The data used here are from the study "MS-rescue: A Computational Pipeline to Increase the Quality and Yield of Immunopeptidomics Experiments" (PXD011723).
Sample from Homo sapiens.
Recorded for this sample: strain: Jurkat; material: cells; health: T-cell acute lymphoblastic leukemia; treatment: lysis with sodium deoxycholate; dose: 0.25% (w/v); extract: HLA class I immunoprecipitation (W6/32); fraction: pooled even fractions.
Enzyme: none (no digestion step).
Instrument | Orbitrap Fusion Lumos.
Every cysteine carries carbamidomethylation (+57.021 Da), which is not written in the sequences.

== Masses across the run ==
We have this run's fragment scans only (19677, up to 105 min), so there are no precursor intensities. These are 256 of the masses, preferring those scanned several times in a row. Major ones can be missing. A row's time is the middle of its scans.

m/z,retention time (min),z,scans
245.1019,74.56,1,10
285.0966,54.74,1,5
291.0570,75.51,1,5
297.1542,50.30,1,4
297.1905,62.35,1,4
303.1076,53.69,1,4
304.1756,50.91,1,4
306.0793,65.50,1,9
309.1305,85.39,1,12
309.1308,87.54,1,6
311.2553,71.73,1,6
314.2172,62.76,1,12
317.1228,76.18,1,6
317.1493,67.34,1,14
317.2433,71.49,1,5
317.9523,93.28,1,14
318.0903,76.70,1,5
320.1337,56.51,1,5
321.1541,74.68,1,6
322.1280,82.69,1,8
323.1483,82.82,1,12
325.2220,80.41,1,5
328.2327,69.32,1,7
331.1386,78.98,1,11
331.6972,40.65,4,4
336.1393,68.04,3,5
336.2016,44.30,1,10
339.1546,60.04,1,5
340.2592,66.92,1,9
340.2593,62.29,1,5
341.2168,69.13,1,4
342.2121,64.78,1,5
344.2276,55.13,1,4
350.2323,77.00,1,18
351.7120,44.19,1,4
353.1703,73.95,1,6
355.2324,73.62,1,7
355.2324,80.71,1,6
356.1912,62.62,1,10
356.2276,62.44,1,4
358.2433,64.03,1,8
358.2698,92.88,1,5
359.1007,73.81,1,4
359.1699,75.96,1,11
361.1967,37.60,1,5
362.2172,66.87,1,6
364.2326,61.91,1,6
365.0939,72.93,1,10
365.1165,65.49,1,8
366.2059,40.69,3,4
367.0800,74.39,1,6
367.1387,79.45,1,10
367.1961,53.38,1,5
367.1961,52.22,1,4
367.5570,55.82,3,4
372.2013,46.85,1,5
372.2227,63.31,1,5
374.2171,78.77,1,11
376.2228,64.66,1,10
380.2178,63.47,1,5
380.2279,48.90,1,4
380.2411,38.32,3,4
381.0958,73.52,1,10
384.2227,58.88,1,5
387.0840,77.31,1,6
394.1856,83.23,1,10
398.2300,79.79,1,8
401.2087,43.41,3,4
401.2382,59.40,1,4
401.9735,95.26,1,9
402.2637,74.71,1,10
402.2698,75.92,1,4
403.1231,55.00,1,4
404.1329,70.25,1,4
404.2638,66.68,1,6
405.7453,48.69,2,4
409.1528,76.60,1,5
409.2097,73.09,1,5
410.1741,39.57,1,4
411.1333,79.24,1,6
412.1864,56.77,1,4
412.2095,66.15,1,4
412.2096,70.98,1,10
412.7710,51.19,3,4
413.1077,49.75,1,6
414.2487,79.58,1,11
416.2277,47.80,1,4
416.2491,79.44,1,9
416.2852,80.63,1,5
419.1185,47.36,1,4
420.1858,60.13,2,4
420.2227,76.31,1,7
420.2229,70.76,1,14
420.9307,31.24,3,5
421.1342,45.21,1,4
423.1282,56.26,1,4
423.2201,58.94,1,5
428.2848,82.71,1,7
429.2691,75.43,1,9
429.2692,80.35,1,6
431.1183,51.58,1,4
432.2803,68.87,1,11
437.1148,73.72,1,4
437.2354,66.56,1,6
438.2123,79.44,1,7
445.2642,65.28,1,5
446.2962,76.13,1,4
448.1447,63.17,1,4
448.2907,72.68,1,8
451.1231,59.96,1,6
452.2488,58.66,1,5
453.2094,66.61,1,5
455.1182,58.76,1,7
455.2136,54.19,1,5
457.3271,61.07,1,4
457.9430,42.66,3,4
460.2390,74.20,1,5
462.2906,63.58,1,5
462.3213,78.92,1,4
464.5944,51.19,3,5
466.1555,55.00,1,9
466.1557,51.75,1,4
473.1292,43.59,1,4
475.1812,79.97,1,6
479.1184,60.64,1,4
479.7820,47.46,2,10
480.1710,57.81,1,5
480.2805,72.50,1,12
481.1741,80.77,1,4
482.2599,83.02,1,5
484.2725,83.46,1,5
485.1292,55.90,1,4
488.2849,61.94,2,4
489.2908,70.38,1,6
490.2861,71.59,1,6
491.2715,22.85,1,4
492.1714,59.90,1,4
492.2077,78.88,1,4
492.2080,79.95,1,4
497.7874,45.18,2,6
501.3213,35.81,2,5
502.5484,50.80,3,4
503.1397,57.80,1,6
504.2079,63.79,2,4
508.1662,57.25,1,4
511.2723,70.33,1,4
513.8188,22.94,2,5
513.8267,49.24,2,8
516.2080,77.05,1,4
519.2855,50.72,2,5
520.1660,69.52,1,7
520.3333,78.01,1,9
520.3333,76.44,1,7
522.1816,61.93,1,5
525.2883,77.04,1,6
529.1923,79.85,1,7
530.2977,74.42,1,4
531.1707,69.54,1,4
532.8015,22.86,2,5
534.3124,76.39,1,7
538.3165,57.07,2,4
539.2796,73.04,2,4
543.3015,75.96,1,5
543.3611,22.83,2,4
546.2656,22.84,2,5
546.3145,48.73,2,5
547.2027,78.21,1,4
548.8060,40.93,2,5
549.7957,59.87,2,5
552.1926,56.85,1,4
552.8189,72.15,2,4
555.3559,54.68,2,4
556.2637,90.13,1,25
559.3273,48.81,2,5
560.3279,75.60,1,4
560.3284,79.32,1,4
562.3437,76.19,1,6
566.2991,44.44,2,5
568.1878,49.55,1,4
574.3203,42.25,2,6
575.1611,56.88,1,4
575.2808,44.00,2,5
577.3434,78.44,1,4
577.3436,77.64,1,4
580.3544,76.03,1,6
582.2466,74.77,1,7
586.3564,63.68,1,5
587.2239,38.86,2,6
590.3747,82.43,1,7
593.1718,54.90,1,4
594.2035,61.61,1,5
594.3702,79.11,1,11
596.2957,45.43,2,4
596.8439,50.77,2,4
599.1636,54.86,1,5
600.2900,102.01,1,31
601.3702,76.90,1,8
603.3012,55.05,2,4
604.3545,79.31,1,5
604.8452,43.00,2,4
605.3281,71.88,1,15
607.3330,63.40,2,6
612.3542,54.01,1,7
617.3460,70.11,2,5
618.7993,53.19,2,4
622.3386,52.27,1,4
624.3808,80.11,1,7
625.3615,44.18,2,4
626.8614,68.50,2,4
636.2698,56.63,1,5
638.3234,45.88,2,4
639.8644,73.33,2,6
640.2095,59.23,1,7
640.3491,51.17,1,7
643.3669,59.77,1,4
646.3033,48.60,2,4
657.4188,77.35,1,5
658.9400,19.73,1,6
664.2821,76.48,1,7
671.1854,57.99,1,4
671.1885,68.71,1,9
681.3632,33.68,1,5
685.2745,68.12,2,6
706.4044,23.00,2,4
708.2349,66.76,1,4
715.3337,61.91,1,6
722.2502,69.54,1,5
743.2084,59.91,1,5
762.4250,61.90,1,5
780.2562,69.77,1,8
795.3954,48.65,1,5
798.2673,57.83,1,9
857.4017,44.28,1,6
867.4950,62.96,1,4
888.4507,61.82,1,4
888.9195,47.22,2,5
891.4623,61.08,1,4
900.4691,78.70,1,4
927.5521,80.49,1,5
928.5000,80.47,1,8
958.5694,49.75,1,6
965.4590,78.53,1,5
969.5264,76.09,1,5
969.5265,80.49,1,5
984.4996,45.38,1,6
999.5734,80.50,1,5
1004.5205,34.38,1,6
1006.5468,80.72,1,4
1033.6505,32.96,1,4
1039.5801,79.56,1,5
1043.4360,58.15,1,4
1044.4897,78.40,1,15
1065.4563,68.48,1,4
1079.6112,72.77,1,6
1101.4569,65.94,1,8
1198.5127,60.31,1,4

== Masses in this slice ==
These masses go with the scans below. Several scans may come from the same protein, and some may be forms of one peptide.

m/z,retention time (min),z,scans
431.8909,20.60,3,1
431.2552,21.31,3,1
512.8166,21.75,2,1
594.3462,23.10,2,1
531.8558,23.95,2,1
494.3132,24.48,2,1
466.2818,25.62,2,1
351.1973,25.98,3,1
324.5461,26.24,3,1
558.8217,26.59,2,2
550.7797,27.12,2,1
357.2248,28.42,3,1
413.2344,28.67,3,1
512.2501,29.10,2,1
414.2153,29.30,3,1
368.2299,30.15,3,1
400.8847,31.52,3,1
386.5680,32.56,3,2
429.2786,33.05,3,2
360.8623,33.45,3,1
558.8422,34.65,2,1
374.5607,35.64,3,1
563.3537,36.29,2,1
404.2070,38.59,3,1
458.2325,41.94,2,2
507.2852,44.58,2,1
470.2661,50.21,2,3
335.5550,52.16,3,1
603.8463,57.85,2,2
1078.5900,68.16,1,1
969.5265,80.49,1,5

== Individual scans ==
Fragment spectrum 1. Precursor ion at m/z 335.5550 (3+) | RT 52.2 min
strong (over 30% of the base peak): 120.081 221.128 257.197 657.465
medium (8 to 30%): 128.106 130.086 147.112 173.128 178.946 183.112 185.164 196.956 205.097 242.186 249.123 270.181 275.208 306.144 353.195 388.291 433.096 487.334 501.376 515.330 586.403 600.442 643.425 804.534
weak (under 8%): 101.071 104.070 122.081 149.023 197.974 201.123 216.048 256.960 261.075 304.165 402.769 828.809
Proposed peptides:
1. VTFGVILKK	99%
From: Protein MCM10 homolog (MCM10, Q7L590)
Fragment matches:
120.081	imm(F)
130.086	y1-NH3
147.112	y1
173.128	a2
183.112	b2-H2O
201.123	b2
257.197	y2-H2O
270.181	int GVI
275.208	y2
304.165	int FGV
306.144	int TFG
388.291	y3
402.769	y7^2+
501.376	y4
600.442	y5
657.465	y6
804.534	y7

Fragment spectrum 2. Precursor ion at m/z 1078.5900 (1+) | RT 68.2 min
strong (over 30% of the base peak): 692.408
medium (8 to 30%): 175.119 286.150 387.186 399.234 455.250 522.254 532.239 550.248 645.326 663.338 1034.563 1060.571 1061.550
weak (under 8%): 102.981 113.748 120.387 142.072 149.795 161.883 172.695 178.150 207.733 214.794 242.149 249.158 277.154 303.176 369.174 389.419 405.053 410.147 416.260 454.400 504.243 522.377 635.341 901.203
Proposed peptides:
1. GTLDYILQR	99%
From: Alpha-ketoglutarate-dependent dioxygenase FTO (FTO, Q9C0B1)
Fragment matches:
175.119	y1
242.149	int LQ
249.158	int YI-CO
277.154	int YI
303.176	y2
369.174	b4-H2O
387.186	b4
416.260	y3
522.254	a5
532.239	b5-H2O
550.248	b5
635.341	a6
645.326	b6-H2O
663.338	b6
692.408	y5
1060.571	prec-H2O
1061.550	prec-NH3

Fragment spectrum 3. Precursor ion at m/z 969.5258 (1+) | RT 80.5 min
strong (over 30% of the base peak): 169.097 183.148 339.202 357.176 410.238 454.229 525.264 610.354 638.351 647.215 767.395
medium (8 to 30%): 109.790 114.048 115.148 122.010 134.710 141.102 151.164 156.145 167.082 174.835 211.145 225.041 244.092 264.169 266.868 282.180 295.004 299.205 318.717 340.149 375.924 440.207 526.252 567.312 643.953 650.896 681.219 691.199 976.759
Proposed peptides:
1. APIQDLEAL	98%
From: Ataxin-10 (ATXN10, Q9UBB4)
Fragment matches:
141.102	a2
169.097	b2
282.180	b3
339.202	int PIQ
357.176	int IQD
410.238	b4
454.229	int PIQD
525.264	b5
567.312	int PIQDL
610.354	a6
638.351	b6
767.395	b7

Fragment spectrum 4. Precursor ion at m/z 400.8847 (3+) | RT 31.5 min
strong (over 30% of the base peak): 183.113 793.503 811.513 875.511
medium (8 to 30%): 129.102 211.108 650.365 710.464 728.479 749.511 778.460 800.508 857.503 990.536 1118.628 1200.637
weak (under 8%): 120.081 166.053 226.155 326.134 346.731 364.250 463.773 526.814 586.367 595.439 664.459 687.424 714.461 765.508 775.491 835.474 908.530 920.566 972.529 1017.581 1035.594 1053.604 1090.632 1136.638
Proposed peptides:
1. [Gln->pyro-Glu]-QVDPKKRISM[Oxidation]	99%
From: Maternal embryonic leucine zipper kinase (MELK, Q14680)
Fragment matches:
166.053	y1
183.113	a2
211.108	b2
226.155	int PK
326.134	b3
586.367	y5-CH4SO
650.365	y5
710.464	int PKKRIS
714.461	y6-CH4SO
778.460	y6
811.513	y7-CH4SO
835.474	b7
857.503	y7-H2O
875.511	y7
972.529	y8-H2O
990.536	y8
1017.581	b9-H2O
1035.594	b9
1200.637	prec

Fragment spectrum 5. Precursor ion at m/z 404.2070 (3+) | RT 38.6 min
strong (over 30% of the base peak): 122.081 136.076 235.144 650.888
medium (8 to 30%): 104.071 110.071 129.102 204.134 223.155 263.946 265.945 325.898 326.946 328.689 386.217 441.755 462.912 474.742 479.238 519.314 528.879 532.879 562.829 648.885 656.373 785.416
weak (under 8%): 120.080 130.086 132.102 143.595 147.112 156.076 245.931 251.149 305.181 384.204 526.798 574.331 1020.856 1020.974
Proposed peptides:
1. YVYEHTLTGK	99%
From: Antizyme inhibitor 1 (AZIN1, O14977)
Fragment matches:
110.071	imm(H)
129.102	y1-H2O
130.086	y1-NH3
136.076	imm(Y)
147.112	y1
204.134	y2
235.144	a2
305.181	y3
328.689	y6^2+
384.204	y7-H2O^2+
474.742	y8^2+
519.314	y5
656.373	y6
785.416	y7

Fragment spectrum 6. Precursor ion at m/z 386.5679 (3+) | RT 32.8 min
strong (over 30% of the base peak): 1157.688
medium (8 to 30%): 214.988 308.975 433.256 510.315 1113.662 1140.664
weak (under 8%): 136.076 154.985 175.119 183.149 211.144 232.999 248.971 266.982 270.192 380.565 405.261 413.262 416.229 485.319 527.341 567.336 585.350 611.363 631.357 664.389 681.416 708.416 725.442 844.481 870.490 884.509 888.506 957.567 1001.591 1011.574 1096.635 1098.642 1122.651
Proposed peptides:
1. RLYPTPRVR	99%
From: DnaJ homolog subfamily B member 12 (DNAJB12, Q9NXW2)
Fragment matches:
136.076	imm(Y)
175.119	y1
270.192	b2
380.565	prec-H2O^3+
405.261	a3
413.262	y3-NH3
416.229	b3-NH3
433.256	b3
510.315	y4-NH3
527.341	y4
611.363	y5-NH3
631.357	b5
708.416	y6-NH3
725.442	y6
870.490	y7-H2O
884.509	b7
888.506	y7
1001.591	y8
1157.688	prec

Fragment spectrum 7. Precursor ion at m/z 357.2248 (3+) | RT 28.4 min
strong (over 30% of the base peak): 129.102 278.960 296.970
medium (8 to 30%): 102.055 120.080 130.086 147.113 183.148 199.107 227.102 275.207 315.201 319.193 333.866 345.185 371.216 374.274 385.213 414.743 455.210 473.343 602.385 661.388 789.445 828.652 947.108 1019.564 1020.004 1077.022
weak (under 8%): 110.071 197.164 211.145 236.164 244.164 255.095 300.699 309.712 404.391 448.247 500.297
Proposed peptides:
1. KLPEEVVKK	99%
From: U5 small nuclear ribonucleoprotein 200 kDa helicase (SNRNP200, O75643)
Fragment matches:
102.055	imm(E)
129.102	y1-H2O
130.086	y1-NH3
147.113	y1
275.207	y2
374.274	y3
414.743	y7^2+
473.343	y4
602.385	y5

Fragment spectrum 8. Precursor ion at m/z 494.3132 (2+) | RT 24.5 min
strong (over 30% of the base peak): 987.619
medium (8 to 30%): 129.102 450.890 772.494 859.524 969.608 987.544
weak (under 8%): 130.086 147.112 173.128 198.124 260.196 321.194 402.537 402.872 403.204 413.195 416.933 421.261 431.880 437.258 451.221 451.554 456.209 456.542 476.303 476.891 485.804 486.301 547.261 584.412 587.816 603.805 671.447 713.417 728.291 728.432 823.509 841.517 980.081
Proposed peptides:
1. KSTSPVKLK	99%
From: G1/S-specific cyclin-E2 (CCNE2, O96020)
Fragment matches:
129.102	y1-H2O
130.086	y1-NH3
147.112	y1
198.124	b2-H2O
260.196	y2
421.261	b8^2+
485.804	prec-NH3^2+
584.412	y5
671.447	y6
728.432	b7
772.494	y7
823.509	b8-H2O
841.517	b8
859.524	y8
987.619	prec

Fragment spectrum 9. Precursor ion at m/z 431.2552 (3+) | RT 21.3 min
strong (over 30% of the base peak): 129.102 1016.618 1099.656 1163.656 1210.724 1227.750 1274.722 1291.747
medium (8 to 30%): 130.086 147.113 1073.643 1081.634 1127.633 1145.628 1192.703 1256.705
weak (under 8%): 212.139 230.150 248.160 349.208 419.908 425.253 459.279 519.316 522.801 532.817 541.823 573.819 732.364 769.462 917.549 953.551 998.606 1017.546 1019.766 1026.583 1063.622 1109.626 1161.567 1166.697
Proposed peptides:
1. KM[Oxidation]VNGRKITTK	99%
From: DnaJ homolog subfamily B member 6 (DNAJB6, O75190)
Fragment matches:
129.102	y1-H2O
130.086	y1-NH3
147.113	y1
212.139	b2-CH4SO
230.150	y2-H2O
248.160	y2
349.208	y3
425.253	prec-H2O^3+
459.279	y8^2+
522.801	b9^2+
573.819	y10-NH3^2+
917.549	y8
998.606	y9-H2O
1016.618	y9
1026.583	b9-H2O
1099.656	y10-CH4SO
1127.633	b10-H2O
1163.656	y10
1291.747	prec

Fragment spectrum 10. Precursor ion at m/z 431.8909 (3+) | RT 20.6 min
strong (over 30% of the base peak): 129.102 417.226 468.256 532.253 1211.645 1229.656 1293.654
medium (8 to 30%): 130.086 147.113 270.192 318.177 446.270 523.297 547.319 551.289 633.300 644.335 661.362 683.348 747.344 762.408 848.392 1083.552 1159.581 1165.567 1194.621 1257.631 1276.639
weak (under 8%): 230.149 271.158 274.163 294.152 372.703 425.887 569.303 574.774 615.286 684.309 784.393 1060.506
Proposed peptides:
1. RLM[Oxidation]DTNTKGNK	99%
From: Serine/threonine-protein kinase mTOR (MTOR, P42345)
Fragment matches:
129.102	y1-H2O
130.086	y1-NH3
147.113	y1
270.192	b2
274.163	y5^2+
318.177	y3
372.703	y7-H2O^2+
417.226	b3
425.887	prec-H2O^3+
446.270	y4
468.256	b4-CH4SO
532.253	b4
547.319	y5
569.303	b5-CH4SO
615.286	b5-H2O
633.300	b5
644.335	y6-NH3
661.362	y6
683.348	b6-CH4SO
747.344	b6
762.408	y7
784.393	b7-CH4SO
848.392	b7
1083.552	b10-CH4SO
1293.654	prec

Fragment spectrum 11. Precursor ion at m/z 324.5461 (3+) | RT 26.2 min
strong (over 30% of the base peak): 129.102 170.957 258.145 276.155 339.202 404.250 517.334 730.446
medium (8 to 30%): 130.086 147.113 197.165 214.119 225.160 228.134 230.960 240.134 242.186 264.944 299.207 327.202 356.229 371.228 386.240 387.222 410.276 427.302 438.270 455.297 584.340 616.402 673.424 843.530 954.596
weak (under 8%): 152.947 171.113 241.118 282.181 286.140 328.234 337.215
Proposed peptides:
1. KLGGVIKEK	99%
From: Nucleolar protein 58 (NOP58, Q9Y2X3)
Fragment matches:
129.102	y1-H2O
130.086	y1-NH3
147.113	y1
171.113	int LG
214.119	int GGV
225.160	b2-NH3
228.134	int LGG
242.186	b2
258.145	y2-H2O
276.155	y2
282.181	b3-NH3
299.207	b3
327.202	int LGGV
328.234	a4
337.215	y6^2+
339.202	b4-NH3
356.229	b4
371.228	int IKE
386.240	y3-H2O
387.222	y3-NH3
404.250	y3
427.302	a5
438.270	b5-NH3
455.297	b5
517.334	y4
616.402	y5
673.424	y6
730.446	y7
843.530	y8

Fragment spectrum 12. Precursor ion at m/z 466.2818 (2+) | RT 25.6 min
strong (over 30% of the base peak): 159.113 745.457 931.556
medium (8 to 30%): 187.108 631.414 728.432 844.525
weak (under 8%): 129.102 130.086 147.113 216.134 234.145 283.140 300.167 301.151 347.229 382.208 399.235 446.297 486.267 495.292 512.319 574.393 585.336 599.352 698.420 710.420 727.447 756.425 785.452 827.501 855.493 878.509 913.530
Proposed peptides:
1. SVNGKVLSK	99%
From: BOS complex subunit NOMO1 (NOMO1, Q15155) (or a close relative)
Fragment matches:
129.102	y1-H2O
130.086	y1-NH3
147.113	y1
159.113	a2
187.108	b2
216.134	y2-H2O
234.145	y2
283.140	b3-H2O
300.167	int NGK
301.151	b3
347.229	y3
399.235	int VNGK
446.297	y4
486.267	b5
574.393	y5
585.336	b6
631.414	y6
698.420	b7
727.447	y7-H2O
728.432	y7-NH3
745.457	y7
785.452	b8
827.501	y8-NH3
844.525	y8
931.556	prec

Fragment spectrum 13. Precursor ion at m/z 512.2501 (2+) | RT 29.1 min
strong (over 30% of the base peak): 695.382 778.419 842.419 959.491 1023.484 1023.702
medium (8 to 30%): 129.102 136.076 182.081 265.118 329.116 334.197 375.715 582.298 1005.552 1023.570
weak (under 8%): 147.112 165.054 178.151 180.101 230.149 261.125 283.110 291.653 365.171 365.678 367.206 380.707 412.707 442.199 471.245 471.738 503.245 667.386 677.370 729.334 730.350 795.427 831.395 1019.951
Proposed peptides:
1. KTHSGALM[Oxidation]Y	99%
From: Zinc finger and BTB domain-containing protein 39 (ZBTB39, O15060)
Fragment matches:
136.076	imm(Y)
182.081	y1
230.149	b2
265.118	y2-CH4SO
291.653	b6^2+
329.116	y2
367.206	b3
412.707	b8-H2O^2+
442.199	y3
503.245	prec-H2O^2+
582.298	b6
667.386	a7
677.370	b7-H2O
695.382	b7
730.350	y7-CH4SO
778.419	b8-CH4SO
831.395	y8-CH4SO
842.419	b8
1023.484	prec

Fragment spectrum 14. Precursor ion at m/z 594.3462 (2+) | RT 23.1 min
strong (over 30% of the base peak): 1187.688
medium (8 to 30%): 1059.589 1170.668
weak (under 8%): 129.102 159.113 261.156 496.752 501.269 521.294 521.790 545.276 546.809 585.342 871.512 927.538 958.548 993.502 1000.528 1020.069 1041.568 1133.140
Proposed peptides:
1. KTSNNRLLNK	99%
From: MAP kinase-activated protein kinase 3 (MAPKAPK3, Q16644)
Fragment matches:
129.102	y1-H2O
261.156	y2
521.294	b9^2+
521.790	y9-NH3^2+
545.276	b5
585.342	prec-H2O^2+
871.512	y7
927.538	b8
958.548	y8
1059.589	y9
1187.688	prec

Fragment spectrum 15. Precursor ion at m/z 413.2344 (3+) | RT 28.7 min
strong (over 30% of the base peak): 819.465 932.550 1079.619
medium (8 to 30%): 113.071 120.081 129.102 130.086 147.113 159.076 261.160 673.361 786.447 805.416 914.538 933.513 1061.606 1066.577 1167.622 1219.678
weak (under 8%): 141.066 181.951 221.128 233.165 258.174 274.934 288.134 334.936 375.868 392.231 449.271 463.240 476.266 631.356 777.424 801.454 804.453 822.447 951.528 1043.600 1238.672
Proposed peptides:
1. GTFLVRDSSKK	99%
From: Lymphocyte cytosolic protein 2 (LCP2, Q13094)
Fragment matches:
120.081	imm(F)
129.102	y1-H2O
130.086	y1-NH3
141.066	b2-H2O
147.113	y1
159.076	b2
233.165	int FL-CO
261.160	int FL
288.134	b3-H2O
449.271	y4
801.454	y7-H2O
819.465	y7
914.538	y8-H2O
932.550	y8
1061.606	y9-H2O
1079.619	y9

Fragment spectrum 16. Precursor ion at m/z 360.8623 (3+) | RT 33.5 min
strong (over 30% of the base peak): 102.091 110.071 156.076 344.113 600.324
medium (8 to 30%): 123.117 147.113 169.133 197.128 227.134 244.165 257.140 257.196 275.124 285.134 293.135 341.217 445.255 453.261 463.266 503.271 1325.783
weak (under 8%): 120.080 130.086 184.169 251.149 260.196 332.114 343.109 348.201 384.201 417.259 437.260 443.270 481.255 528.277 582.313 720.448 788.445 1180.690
Proposed peptides:
1. PVFHPPIHH	99%
From: Probable JmjC domain-containing histone demethylation protein 2C (JMJD1C, Q15652)
Fragment matches:
110.071	imm(H)
120.080	imm(F)
156.076	y1
169.133	a2
197.128	b2
275.124	y2-H2O
293.135	y2
348.201	int PIH
384.201	int VFH
445.255	int HPPI
453.261	a4
481.255	b4
503.271	y4
600.324	y5
788.445	b7

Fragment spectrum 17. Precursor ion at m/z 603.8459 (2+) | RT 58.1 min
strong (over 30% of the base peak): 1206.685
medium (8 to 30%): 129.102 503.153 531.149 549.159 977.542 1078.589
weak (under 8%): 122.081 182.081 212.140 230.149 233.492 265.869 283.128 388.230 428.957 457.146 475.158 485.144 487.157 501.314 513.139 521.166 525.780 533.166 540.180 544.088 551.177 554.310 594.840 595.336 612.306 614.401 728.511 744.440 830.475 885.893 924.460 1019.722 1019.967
Proposed peptides:
1. KTFSEILNRV	99%
From: Cytoplasmic dynein 1 heavy chain 1 (DYNC1H1, Q14204)
Fragment matches:
212.140	b2-H2O
230.149	b2
388.230	y3
501.314	y4
594.840	prec-H2O^2+
595.336	prec-NH3^2+
614.401	y5
830.475	y7
977.542	y8
1078.589	y9
1206.685	prec

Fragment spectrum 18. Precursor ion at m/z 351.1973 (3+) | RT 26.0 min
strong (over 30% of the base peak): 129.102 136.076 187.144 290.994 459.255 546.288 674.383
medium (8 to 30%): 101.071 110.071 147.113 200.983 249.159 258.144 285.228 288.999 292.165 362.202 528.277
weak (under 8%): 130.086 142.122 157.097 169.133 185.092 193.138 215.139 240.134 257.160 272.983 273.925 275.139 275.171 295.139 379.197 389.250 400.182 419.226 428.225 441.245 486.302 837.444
Proposed peptides:
1. TLYKSPSQK	99%
From: DNA repair protein RAD51 homolog 3 (RAD51C, O43502)
Fragment matches:
101.071	imm(Q)
129.102	y1-H2O
130.086	y1-NH3
136.076	imm(Y)
147.113	y1
157.097	int SP-CO
185.092	int SP
187.144	a2
215.139	b2
257.160	y2-H2O
258.144	y2-NH3
275.171	y2
292.165	int YK
362.202	y3
379.197	int YKS
400.182	int SPSQ
419.226	y7^2+
441.245	y4-H2O
459.255	y4
528.277	y5-H2O
546.288	y5
674.383	y6
837.444	y7

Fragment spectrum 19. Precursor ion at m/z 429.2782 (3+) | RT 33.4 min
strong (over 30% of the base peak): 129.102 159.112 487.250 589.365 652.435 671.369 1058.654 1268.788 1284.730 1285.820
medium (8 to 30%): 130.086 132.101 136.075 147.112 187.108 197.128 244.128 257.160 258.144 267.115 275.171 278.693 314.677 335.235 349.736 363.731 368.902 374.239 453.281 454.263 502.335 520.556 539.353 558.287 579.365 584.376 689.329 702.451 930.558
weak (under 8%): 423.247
Proposed peptides:
1. KVKDILSKVQK	99%
From: Protein FAM98B (FAM98B, Q52LJ0)
Fragment matches:
129.102	y1-H2O
130.086	y1-NH3
147.112	y1
257.160	y2-H2O
258.144	y2-NH3
275.171	y2
374.239	y3
453.281	b4-H2O
454.263	b4-NH3
502.335	y4
579.365	y10^2+
584.376	b5
589.365	y5
702.451	y6
930.558	y8
1058.654	y9
1285.820	prec

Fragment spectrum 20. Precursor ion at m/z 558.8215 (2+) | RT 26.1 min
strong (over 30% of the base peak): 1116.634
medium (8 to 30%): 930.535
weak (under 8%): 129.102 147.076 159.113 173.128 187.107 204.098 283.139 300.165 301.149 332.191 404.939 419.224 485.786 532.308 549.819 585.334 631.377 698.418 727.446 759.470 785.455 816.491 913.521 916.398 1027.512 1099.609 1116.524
Relative to scan 12, this peptide measures about 185.08 Da heavier. Recurring here: scan 12's b2, b3, b6, b7 and b8. Moved by the same mass: scan 12's y1 to 332.191 (y3 here), y2 to 419.224 (y4 here), y3 to 532.308 (y5 here), y4 to 631.377 (y6 here), y5 to 759.470 (y7 here).
Proposed peptides:
1. SVNGKVLSKGQ	99%
From: BOS complex subunit NOMO1 (NOMO1, Q15155) (or a close relative)
Fragment matches:
147.076	y1
159.113	a2
187.107	b2
204.098	y2
283.139	b3-H2O
300.165	int NGK
301.149	b3
332.191	y3
419.224	y4
485.786	b10^2+
532.308	y5
549.819	prec-H2O^2+
585.334	b6
631.377	y6
698.418	b7
759.470	y7
785.455	b8
816.491	y8
930.535	y9
1116.634	prec

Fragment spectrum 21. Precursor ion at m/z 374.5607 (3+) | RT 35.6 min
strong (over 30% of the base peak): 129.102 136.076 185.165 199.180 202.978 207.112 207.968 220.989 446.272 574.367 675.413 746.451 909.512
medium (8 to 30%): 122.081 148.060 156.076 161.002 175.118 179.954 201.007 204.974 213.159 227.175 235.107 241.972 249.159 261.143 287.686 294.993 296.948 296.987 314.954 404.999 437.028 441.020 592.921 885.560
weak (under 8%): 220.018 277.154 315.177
Proposed peptides:
1. VIYATKGITR	99%
From: DNA-directed RNA polymerase I subunit RPA1 (POLR1A, O95602)
Fragment matches:
136.076	imm(Y)
175.118	y1
185.165	a2
207.112	int YA-CO
213.159	b2
235.107	int YA
249.159	int IY-CO
277.154	int IY
287.686	y5^2+
446.272	y4
574.367	y5
675.413	y6
746.451	y7
909.512	y8

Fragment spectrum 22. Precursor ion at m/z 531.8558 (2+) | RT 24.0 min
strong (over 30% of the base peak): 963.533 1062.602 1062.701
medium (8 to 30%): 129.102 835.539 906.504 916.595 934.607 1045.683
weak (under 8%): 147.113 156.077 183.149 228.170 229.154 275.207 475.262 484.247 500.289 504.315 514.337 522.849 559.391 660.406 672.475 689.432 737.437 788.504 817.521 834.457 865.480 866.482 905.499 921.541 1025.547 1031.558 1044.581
Proposed peptides:
1. KVYLGVKKK	99%
From: Arf-GAP with Rho-GAP domain, ANK repeat and PH domain-containing protein 1 (ARAP1, Q96P48)
Fragment matches:
129.102	y1-H2O
147.113	y1
228.170	b2
275.207	y2
504.315	b4
522.849	prec-H2O^2+
559.391	y5
660.406	b6
672.475	y6
788.504	b7
835.539	y7
916.595	b8
934.607	y8
1062.701	prec
Probable co-eluting peptide: VPESHRKPL [z=2] - y2 229.154, y6 737.437, b7 834.457, y7 866.482, y8 963.533

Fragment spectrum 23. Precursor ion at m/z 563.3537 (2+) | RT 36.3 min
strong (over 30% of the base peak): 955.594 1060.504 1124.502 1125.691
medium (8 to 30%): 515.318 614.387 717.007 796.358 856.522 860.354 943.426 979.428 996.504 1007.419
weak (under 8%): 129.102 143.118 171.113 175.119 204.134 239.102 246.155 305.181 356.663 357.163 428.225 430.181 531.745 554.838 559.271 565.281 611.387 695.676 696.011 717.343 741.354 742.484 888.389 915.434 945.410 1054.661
Proposed peptides:
1. AVVNKVPLTGK	99%
From: Transmembrane protein 263 (TMEM263, Q8WUH6)
Fragment matches:
129.102	y1-H2O
143.118	a2
171.113	b2
204.134	y2
305.181	y3
515.318	y5
554.838	prec-NH3^2+
611.387	b6
614.387	y6
742.484	y7
856.522	y8
955.594	y9
1054.661	y10
1125.691	prec

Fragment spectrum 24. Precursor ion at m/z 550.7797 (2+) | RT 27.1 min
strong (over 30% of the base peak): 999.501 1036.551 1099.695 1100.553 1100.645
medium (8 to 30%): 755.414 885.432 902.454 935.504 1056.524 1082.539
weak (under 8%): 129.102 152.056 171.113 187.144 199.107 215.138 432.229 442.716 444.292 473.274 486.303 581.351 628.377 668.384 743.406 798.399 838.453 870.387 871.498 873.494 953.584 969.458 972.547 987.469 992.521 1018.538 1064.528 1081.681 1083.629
Proposed peptides:
1. TPM[Oxidation]SSHGRVL	99%
From: E3 ubiquitin-protein ligase AMFR (AMFR, Q9UKV5)
Fragment matches:
171.113	a2
199.107	b2
444.292	y4
581.351	y5
668.384	y6
755.414	y7
838.453	y8-CH4SO
870.387	b8
902.454	y8
935.504	y9-CH4SO
969.458	b9
999.501	y9
1100.553	prec

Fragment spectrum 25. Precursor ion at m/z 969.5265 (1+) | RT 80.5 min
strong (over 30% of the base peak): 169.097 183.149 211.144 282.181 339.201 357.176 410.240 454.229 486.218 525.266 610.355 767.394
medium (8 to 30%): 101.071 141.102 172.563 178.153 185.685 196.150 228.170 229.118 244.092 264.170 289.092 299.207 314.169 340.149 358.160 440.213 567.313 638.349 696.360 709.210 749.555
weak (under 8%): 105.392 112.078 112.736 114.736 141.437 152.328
Same precursor as scan 3 and at about the same time. Shared peaks include that scan's b2, b3, b4, b5, b6 and b7.
Proposed peptides:
1. APIQDLEAL	99%
From: Ataxin-10 (ATXN10, Q9UBB4)
Fragment matches:
101.071	imm(Q)
141.102	a2
169.097	b2
282.181	b3
314.169	y3-H2O
339.201	int PIQ
340.149	int DLE-H2O
357.176	int IQD
358.160	int DLE
410.240	b4
454.229	int PIQD
486.218	int QDLE
525.266	b5
567.313	int PIQDL
610.355	a6
638.349	b6
696.360	int PIQDLE
767.394	b7

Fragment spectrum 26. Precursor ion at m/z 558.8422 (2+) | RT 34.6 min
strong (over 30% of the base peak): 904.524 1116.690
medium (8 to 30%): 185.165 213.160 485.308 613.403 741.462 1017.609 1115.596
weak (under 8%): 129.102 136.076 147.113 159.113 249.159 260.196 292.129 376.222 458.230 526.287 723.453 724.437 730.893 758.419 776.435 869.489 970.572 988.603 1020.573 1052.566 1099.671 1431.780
Proposed peptides:
1. VIYQKPQLK	99%
From: DNA repair-scaffolding protein (SPIDR, Q14159)
Fragment matches:
129.102	y1-H2O
136.076	imm(Y)
147.113	y1
185.165	a2
213.160	b2
260.196	y2
292.129	int YQ
376.222	b3
485.308	y4
613.403	y5
724.437	y6-NH3
741.462	y6
904.524	y7
970.572	b8
1017.609	y8

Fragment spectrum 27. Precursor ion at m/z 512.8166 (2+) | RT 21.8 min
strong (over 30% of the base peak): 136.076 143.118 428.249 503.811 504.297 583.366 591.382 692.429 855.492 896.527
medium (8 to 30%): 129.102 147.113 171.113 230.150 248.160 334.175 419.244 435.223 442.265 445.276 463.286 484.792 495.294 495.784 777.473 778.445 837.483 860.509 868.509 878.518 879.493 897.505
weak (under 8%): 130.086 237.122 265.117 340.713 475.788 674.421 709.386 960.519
Proposed peptides:
1. RLQGKPPTK	99%
From: MBT domain-containing protein 1 (MBTD1, Q05BQ5) (or a close relative)
Fragment matches:
129.102	y1-H2O
130.086	y1-NH3
147.113	y1
230.150	y2-H2O
248.160	y2
340.713	b6^2+
442.265	y4
503.811	prec-H2O^2+
504.297	prec-NH3^2+
583.366	b5
777.473	b7
860.509	b8-H2O
878.518	b8
Probable co-eluting peptide: GLYTKSKTK [z=2] - b2 171.113, b3 334.175, b4 435.223, y4 463.286, y5 591.382, y6 692.429, b7 778.445, y7 855.492, b8 879.493

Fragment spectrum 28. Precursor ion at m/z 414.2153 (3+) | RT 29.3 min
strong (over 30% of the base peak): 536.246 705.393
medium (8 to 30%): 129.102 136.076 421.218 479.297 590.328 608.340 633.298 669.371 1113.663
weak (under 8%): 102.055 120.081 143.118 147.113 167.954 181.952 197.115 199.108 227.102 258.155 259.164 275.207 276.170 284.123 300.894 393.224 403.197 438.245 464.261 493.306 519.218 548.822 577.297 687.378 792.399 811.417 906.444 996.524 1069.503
Proposed peptides:
1. RTYDPEGFKK	99%
From: Diphosphoinositol polyphosphate phosphohydrolase 3-alpha (NUDT10, Q8NFP7) (or a close relative)
Fragment matches:
102.055	imm(E)
120.081	imm(F)
129.102	y1-H2O
136.076	imm(Y)
147.113	y1
199.108	int PE-CO
227.102	int PE
258.155	b2
275.207	y2
276.170	int FK
284.123	int PEG
393.224	a3
421.218	b3
479.297	y4
519.218	b4-NH3
536.246	b4
590.328	y5-H2O
608.340	y5
633.298	b5
687.378	y6-H2O
705.393	y6

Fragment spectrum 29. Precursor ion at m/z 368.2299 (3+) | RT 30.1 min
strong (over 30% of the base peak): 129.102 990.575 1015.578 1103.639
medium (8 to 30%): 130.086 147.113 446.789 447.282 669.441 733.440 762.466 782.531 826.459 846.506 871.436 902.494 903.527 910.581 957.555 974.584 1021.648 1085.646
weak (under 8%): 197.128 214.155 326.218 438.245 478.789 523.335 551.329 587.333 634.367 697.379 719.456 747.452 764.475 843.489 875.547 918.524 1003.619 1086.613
Proposed peptides:
1. KQLGRIM[Oxidation]LK	98%
From: Small nuclear ribonucleoprotein E (SNRPE, P62304)
Fragment matches:
129.102	y1-H2O
130.086	y1-NH3
147.113	y1
478.789	b8^2+
669.441	y6-CH4SO
733.440	y6
782.531	y7-CH4SO
826.459	b7-NH3
843.489	b7
910.581	y8-CH4SO
957.555	y8-NH3
974.584	y8

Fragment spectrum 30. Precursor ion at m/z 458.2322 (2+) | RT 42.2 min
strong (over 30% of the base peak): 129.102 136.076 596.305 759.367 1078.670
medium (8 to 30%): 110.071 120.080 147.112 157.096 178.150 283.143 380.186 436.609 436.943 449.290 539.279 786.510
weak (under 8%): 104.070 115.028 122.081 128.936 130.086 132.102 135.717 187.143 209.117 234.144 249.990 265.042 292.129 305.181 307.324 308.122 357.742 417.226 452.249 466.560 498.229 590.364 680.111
Proposed peptides:
1. GVYGSFASK	99%
From: Antizyme inhibitor 1 (AZIN1, O14977)
Fragment matches:
120.080	imm(F)
129.102	a2
130.086	y1-NH3
136.076	imm(Y)
147.112	y1
157.096	b2
234.144	y2
292.129	int GSF
305.181	y3
308.122	int YGS
380.186	y7^2+
452.249	y4
539.279	y5
596.305	y6
759.367	y7

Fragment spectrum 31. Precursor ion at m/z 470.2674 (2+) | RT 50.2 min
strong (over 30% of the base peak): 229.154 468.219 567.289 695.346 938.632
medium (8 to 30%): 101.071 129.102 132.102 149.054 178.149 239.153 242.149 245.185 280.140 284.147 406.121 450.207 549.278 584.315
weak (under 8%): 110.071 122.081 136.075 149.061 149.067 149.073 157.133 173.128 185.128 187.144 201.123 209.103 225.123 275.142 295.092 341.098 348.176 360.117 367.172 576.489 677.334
Proposed peptides:
1. HAASTVQIL	98%
From: Nucleolar protein 58 (NOP58, Q9Y2X3)
Fragment matches:
101.071	imm(Q)
110.071	imm(H)
132.102	y1
173.128	int TV-CO
201.123	int TV
209.103	b2
242.149	int QI
245.185	y2
275.142	b6-H2O^2+
280.140	b3
284.147	b6^2+
348.176	b7^2+
367.172	b4
450.207	b5-H2O
468.219	b5
549.278	b6-H2O
567.289	b6
677.334	b7-H2O
695.346	b7

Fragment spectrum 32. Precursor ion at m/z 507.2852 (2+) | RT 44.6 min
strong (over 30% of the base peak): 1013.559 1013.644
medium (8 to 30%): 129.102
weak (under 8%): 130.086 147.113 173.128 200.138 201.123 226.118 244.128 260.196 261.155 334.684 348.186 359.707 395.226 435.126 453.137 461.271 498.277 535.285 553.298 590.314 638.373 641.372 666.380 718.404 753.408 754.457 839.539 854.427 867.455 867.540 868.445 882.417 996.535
Proposed peptides:
1. [Gln->pyro-Glu]-QLAKELSNK	90%
From: B-cell receptor-associated protein 29 (BCAP29, Q9UHQ4)
Fragment matches:
129.102	y1-H2O
130.086	y1-NH3
147.113	y1
244.128	y2-NH3
261.155	y2
348.186	y3
359.707	y6^2+
395.226	y7^2+
461.271	y4
498.277	prec-H2O^2+
535.285	b5-H2O
553.298	b5
590.314	y5
666.380	b6
718.404	y6
753.408	b7
867.455	b8
1013.559	prec

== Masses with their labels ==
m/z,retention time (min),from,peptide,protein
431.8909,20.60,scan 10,RLM[Oxidation]DTNTKGNK,MTOR
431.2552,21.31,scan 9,KM[Oxidation]VNGRKITTK,DNAJB6
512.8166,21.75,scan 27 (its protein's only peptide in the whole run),RLQGKPPTK,MBTD1 (or a close relative) (rests on one peptide)
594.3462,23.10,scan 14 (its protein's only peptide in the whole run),KTSNNRLLNK,MAPKAPK3 (rests on one peptide)
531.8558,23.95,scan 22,KVYLGVKKK,ARAP1
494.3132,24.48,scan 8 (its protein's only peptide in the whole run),KSTSPVKLK,CCNE2 (rests on one peptide)
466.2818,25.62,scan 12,SVNGKVLSK,NOMO1 (or a close relative)
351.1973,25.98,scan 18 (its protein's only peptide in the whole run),TLYKSPSQK,RAD51C (rests on one peptide)
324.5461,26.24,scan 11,KLGGVIKEK,NOP58
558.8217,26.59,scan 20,SVNGKVLSKGQ,NOMO1 (or a close relative)
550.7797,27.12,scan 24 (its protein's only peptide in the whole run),TPM[Oxidation]SSHGRVL,AMFR (rests on one peptide)
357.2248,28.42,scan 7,KLPEEVVKK,SNRNP200
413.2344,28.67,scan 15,GTFLVRDSSKK,LCP2
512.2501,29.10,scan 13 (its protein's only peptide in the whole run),KTHSGALM[Oxidation]Y,ZBTB39 (rests on one peptide)
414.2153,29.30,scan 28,RTYDPEGFKK,NUDT10 (or a close relative)
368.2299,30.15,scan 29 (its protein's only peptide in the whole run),KQLGRIM[Oxidation]LK,SNRPE (rests on one peptide)
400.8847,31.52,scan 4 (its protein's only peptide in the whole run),[Gln->pyro-Glu]-QVDPKKRISM[Oxidation],MELK (rests on one peptide)
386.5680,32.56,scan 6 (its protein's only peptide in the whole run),RLYPTPRVR,DNAJB12 (rests on one peptide)
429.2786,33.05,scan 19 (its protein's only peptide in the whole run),KVKDILSKVQK,FAM98B (rests on one peptide)
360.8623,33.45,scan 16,PVFHPPIHH,JMJD1C
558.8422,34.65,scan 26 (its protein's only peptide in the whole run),VIYQKPQLK,SPIDR (rests on one peptide)
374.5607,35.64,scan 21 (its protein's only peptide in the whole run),VIYATKGITR,POLR1A (rests on one peptide)
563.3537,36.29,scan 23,AVVNKVPLTGK,TMEM263
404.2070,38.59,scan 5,YVYEHTLTGK,AZIN1
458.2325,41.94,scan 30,GVYGSFASK,AZIN1
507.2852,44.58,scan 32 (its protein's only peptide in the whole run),[Gln->pyro-Glu]-QLAKELSNK,BCAP29 (rests on one peptide)
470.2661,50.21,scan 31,HAASTVQIL,NOP58
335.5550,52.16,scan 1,VTFGVILKK,MCM10
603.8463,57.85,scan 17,KTFSEILNRV,DYNC1H1
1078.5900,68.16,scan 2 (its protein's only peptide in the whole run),GTLDYILQR,FTO (rests on one peptide)
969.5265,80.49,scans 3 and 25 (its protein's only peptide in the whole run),APIQDLEAL,ATXN10 (rests on one peptide)

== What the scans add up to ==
- Scans 5 and 30: 2 peptides of Antizyme inhibitor 1 (AZIN1, O14977). These scans cover residues 28-37 and 319-327 of its 448 residues.
- Scans 11 and 31: 2 peptides of Nucleolar protein 58 (NOP58, Q9Y2X3). These scans cover residues 93-101 and 311-319 of its 529 residues.
- Scans 12 and 20: 2 peptides of BOS complex subunit NOMO1 (NOMO1, Q15155). These scans cover residues 130-140 of its 1222 residues. Each could also come from a close relative.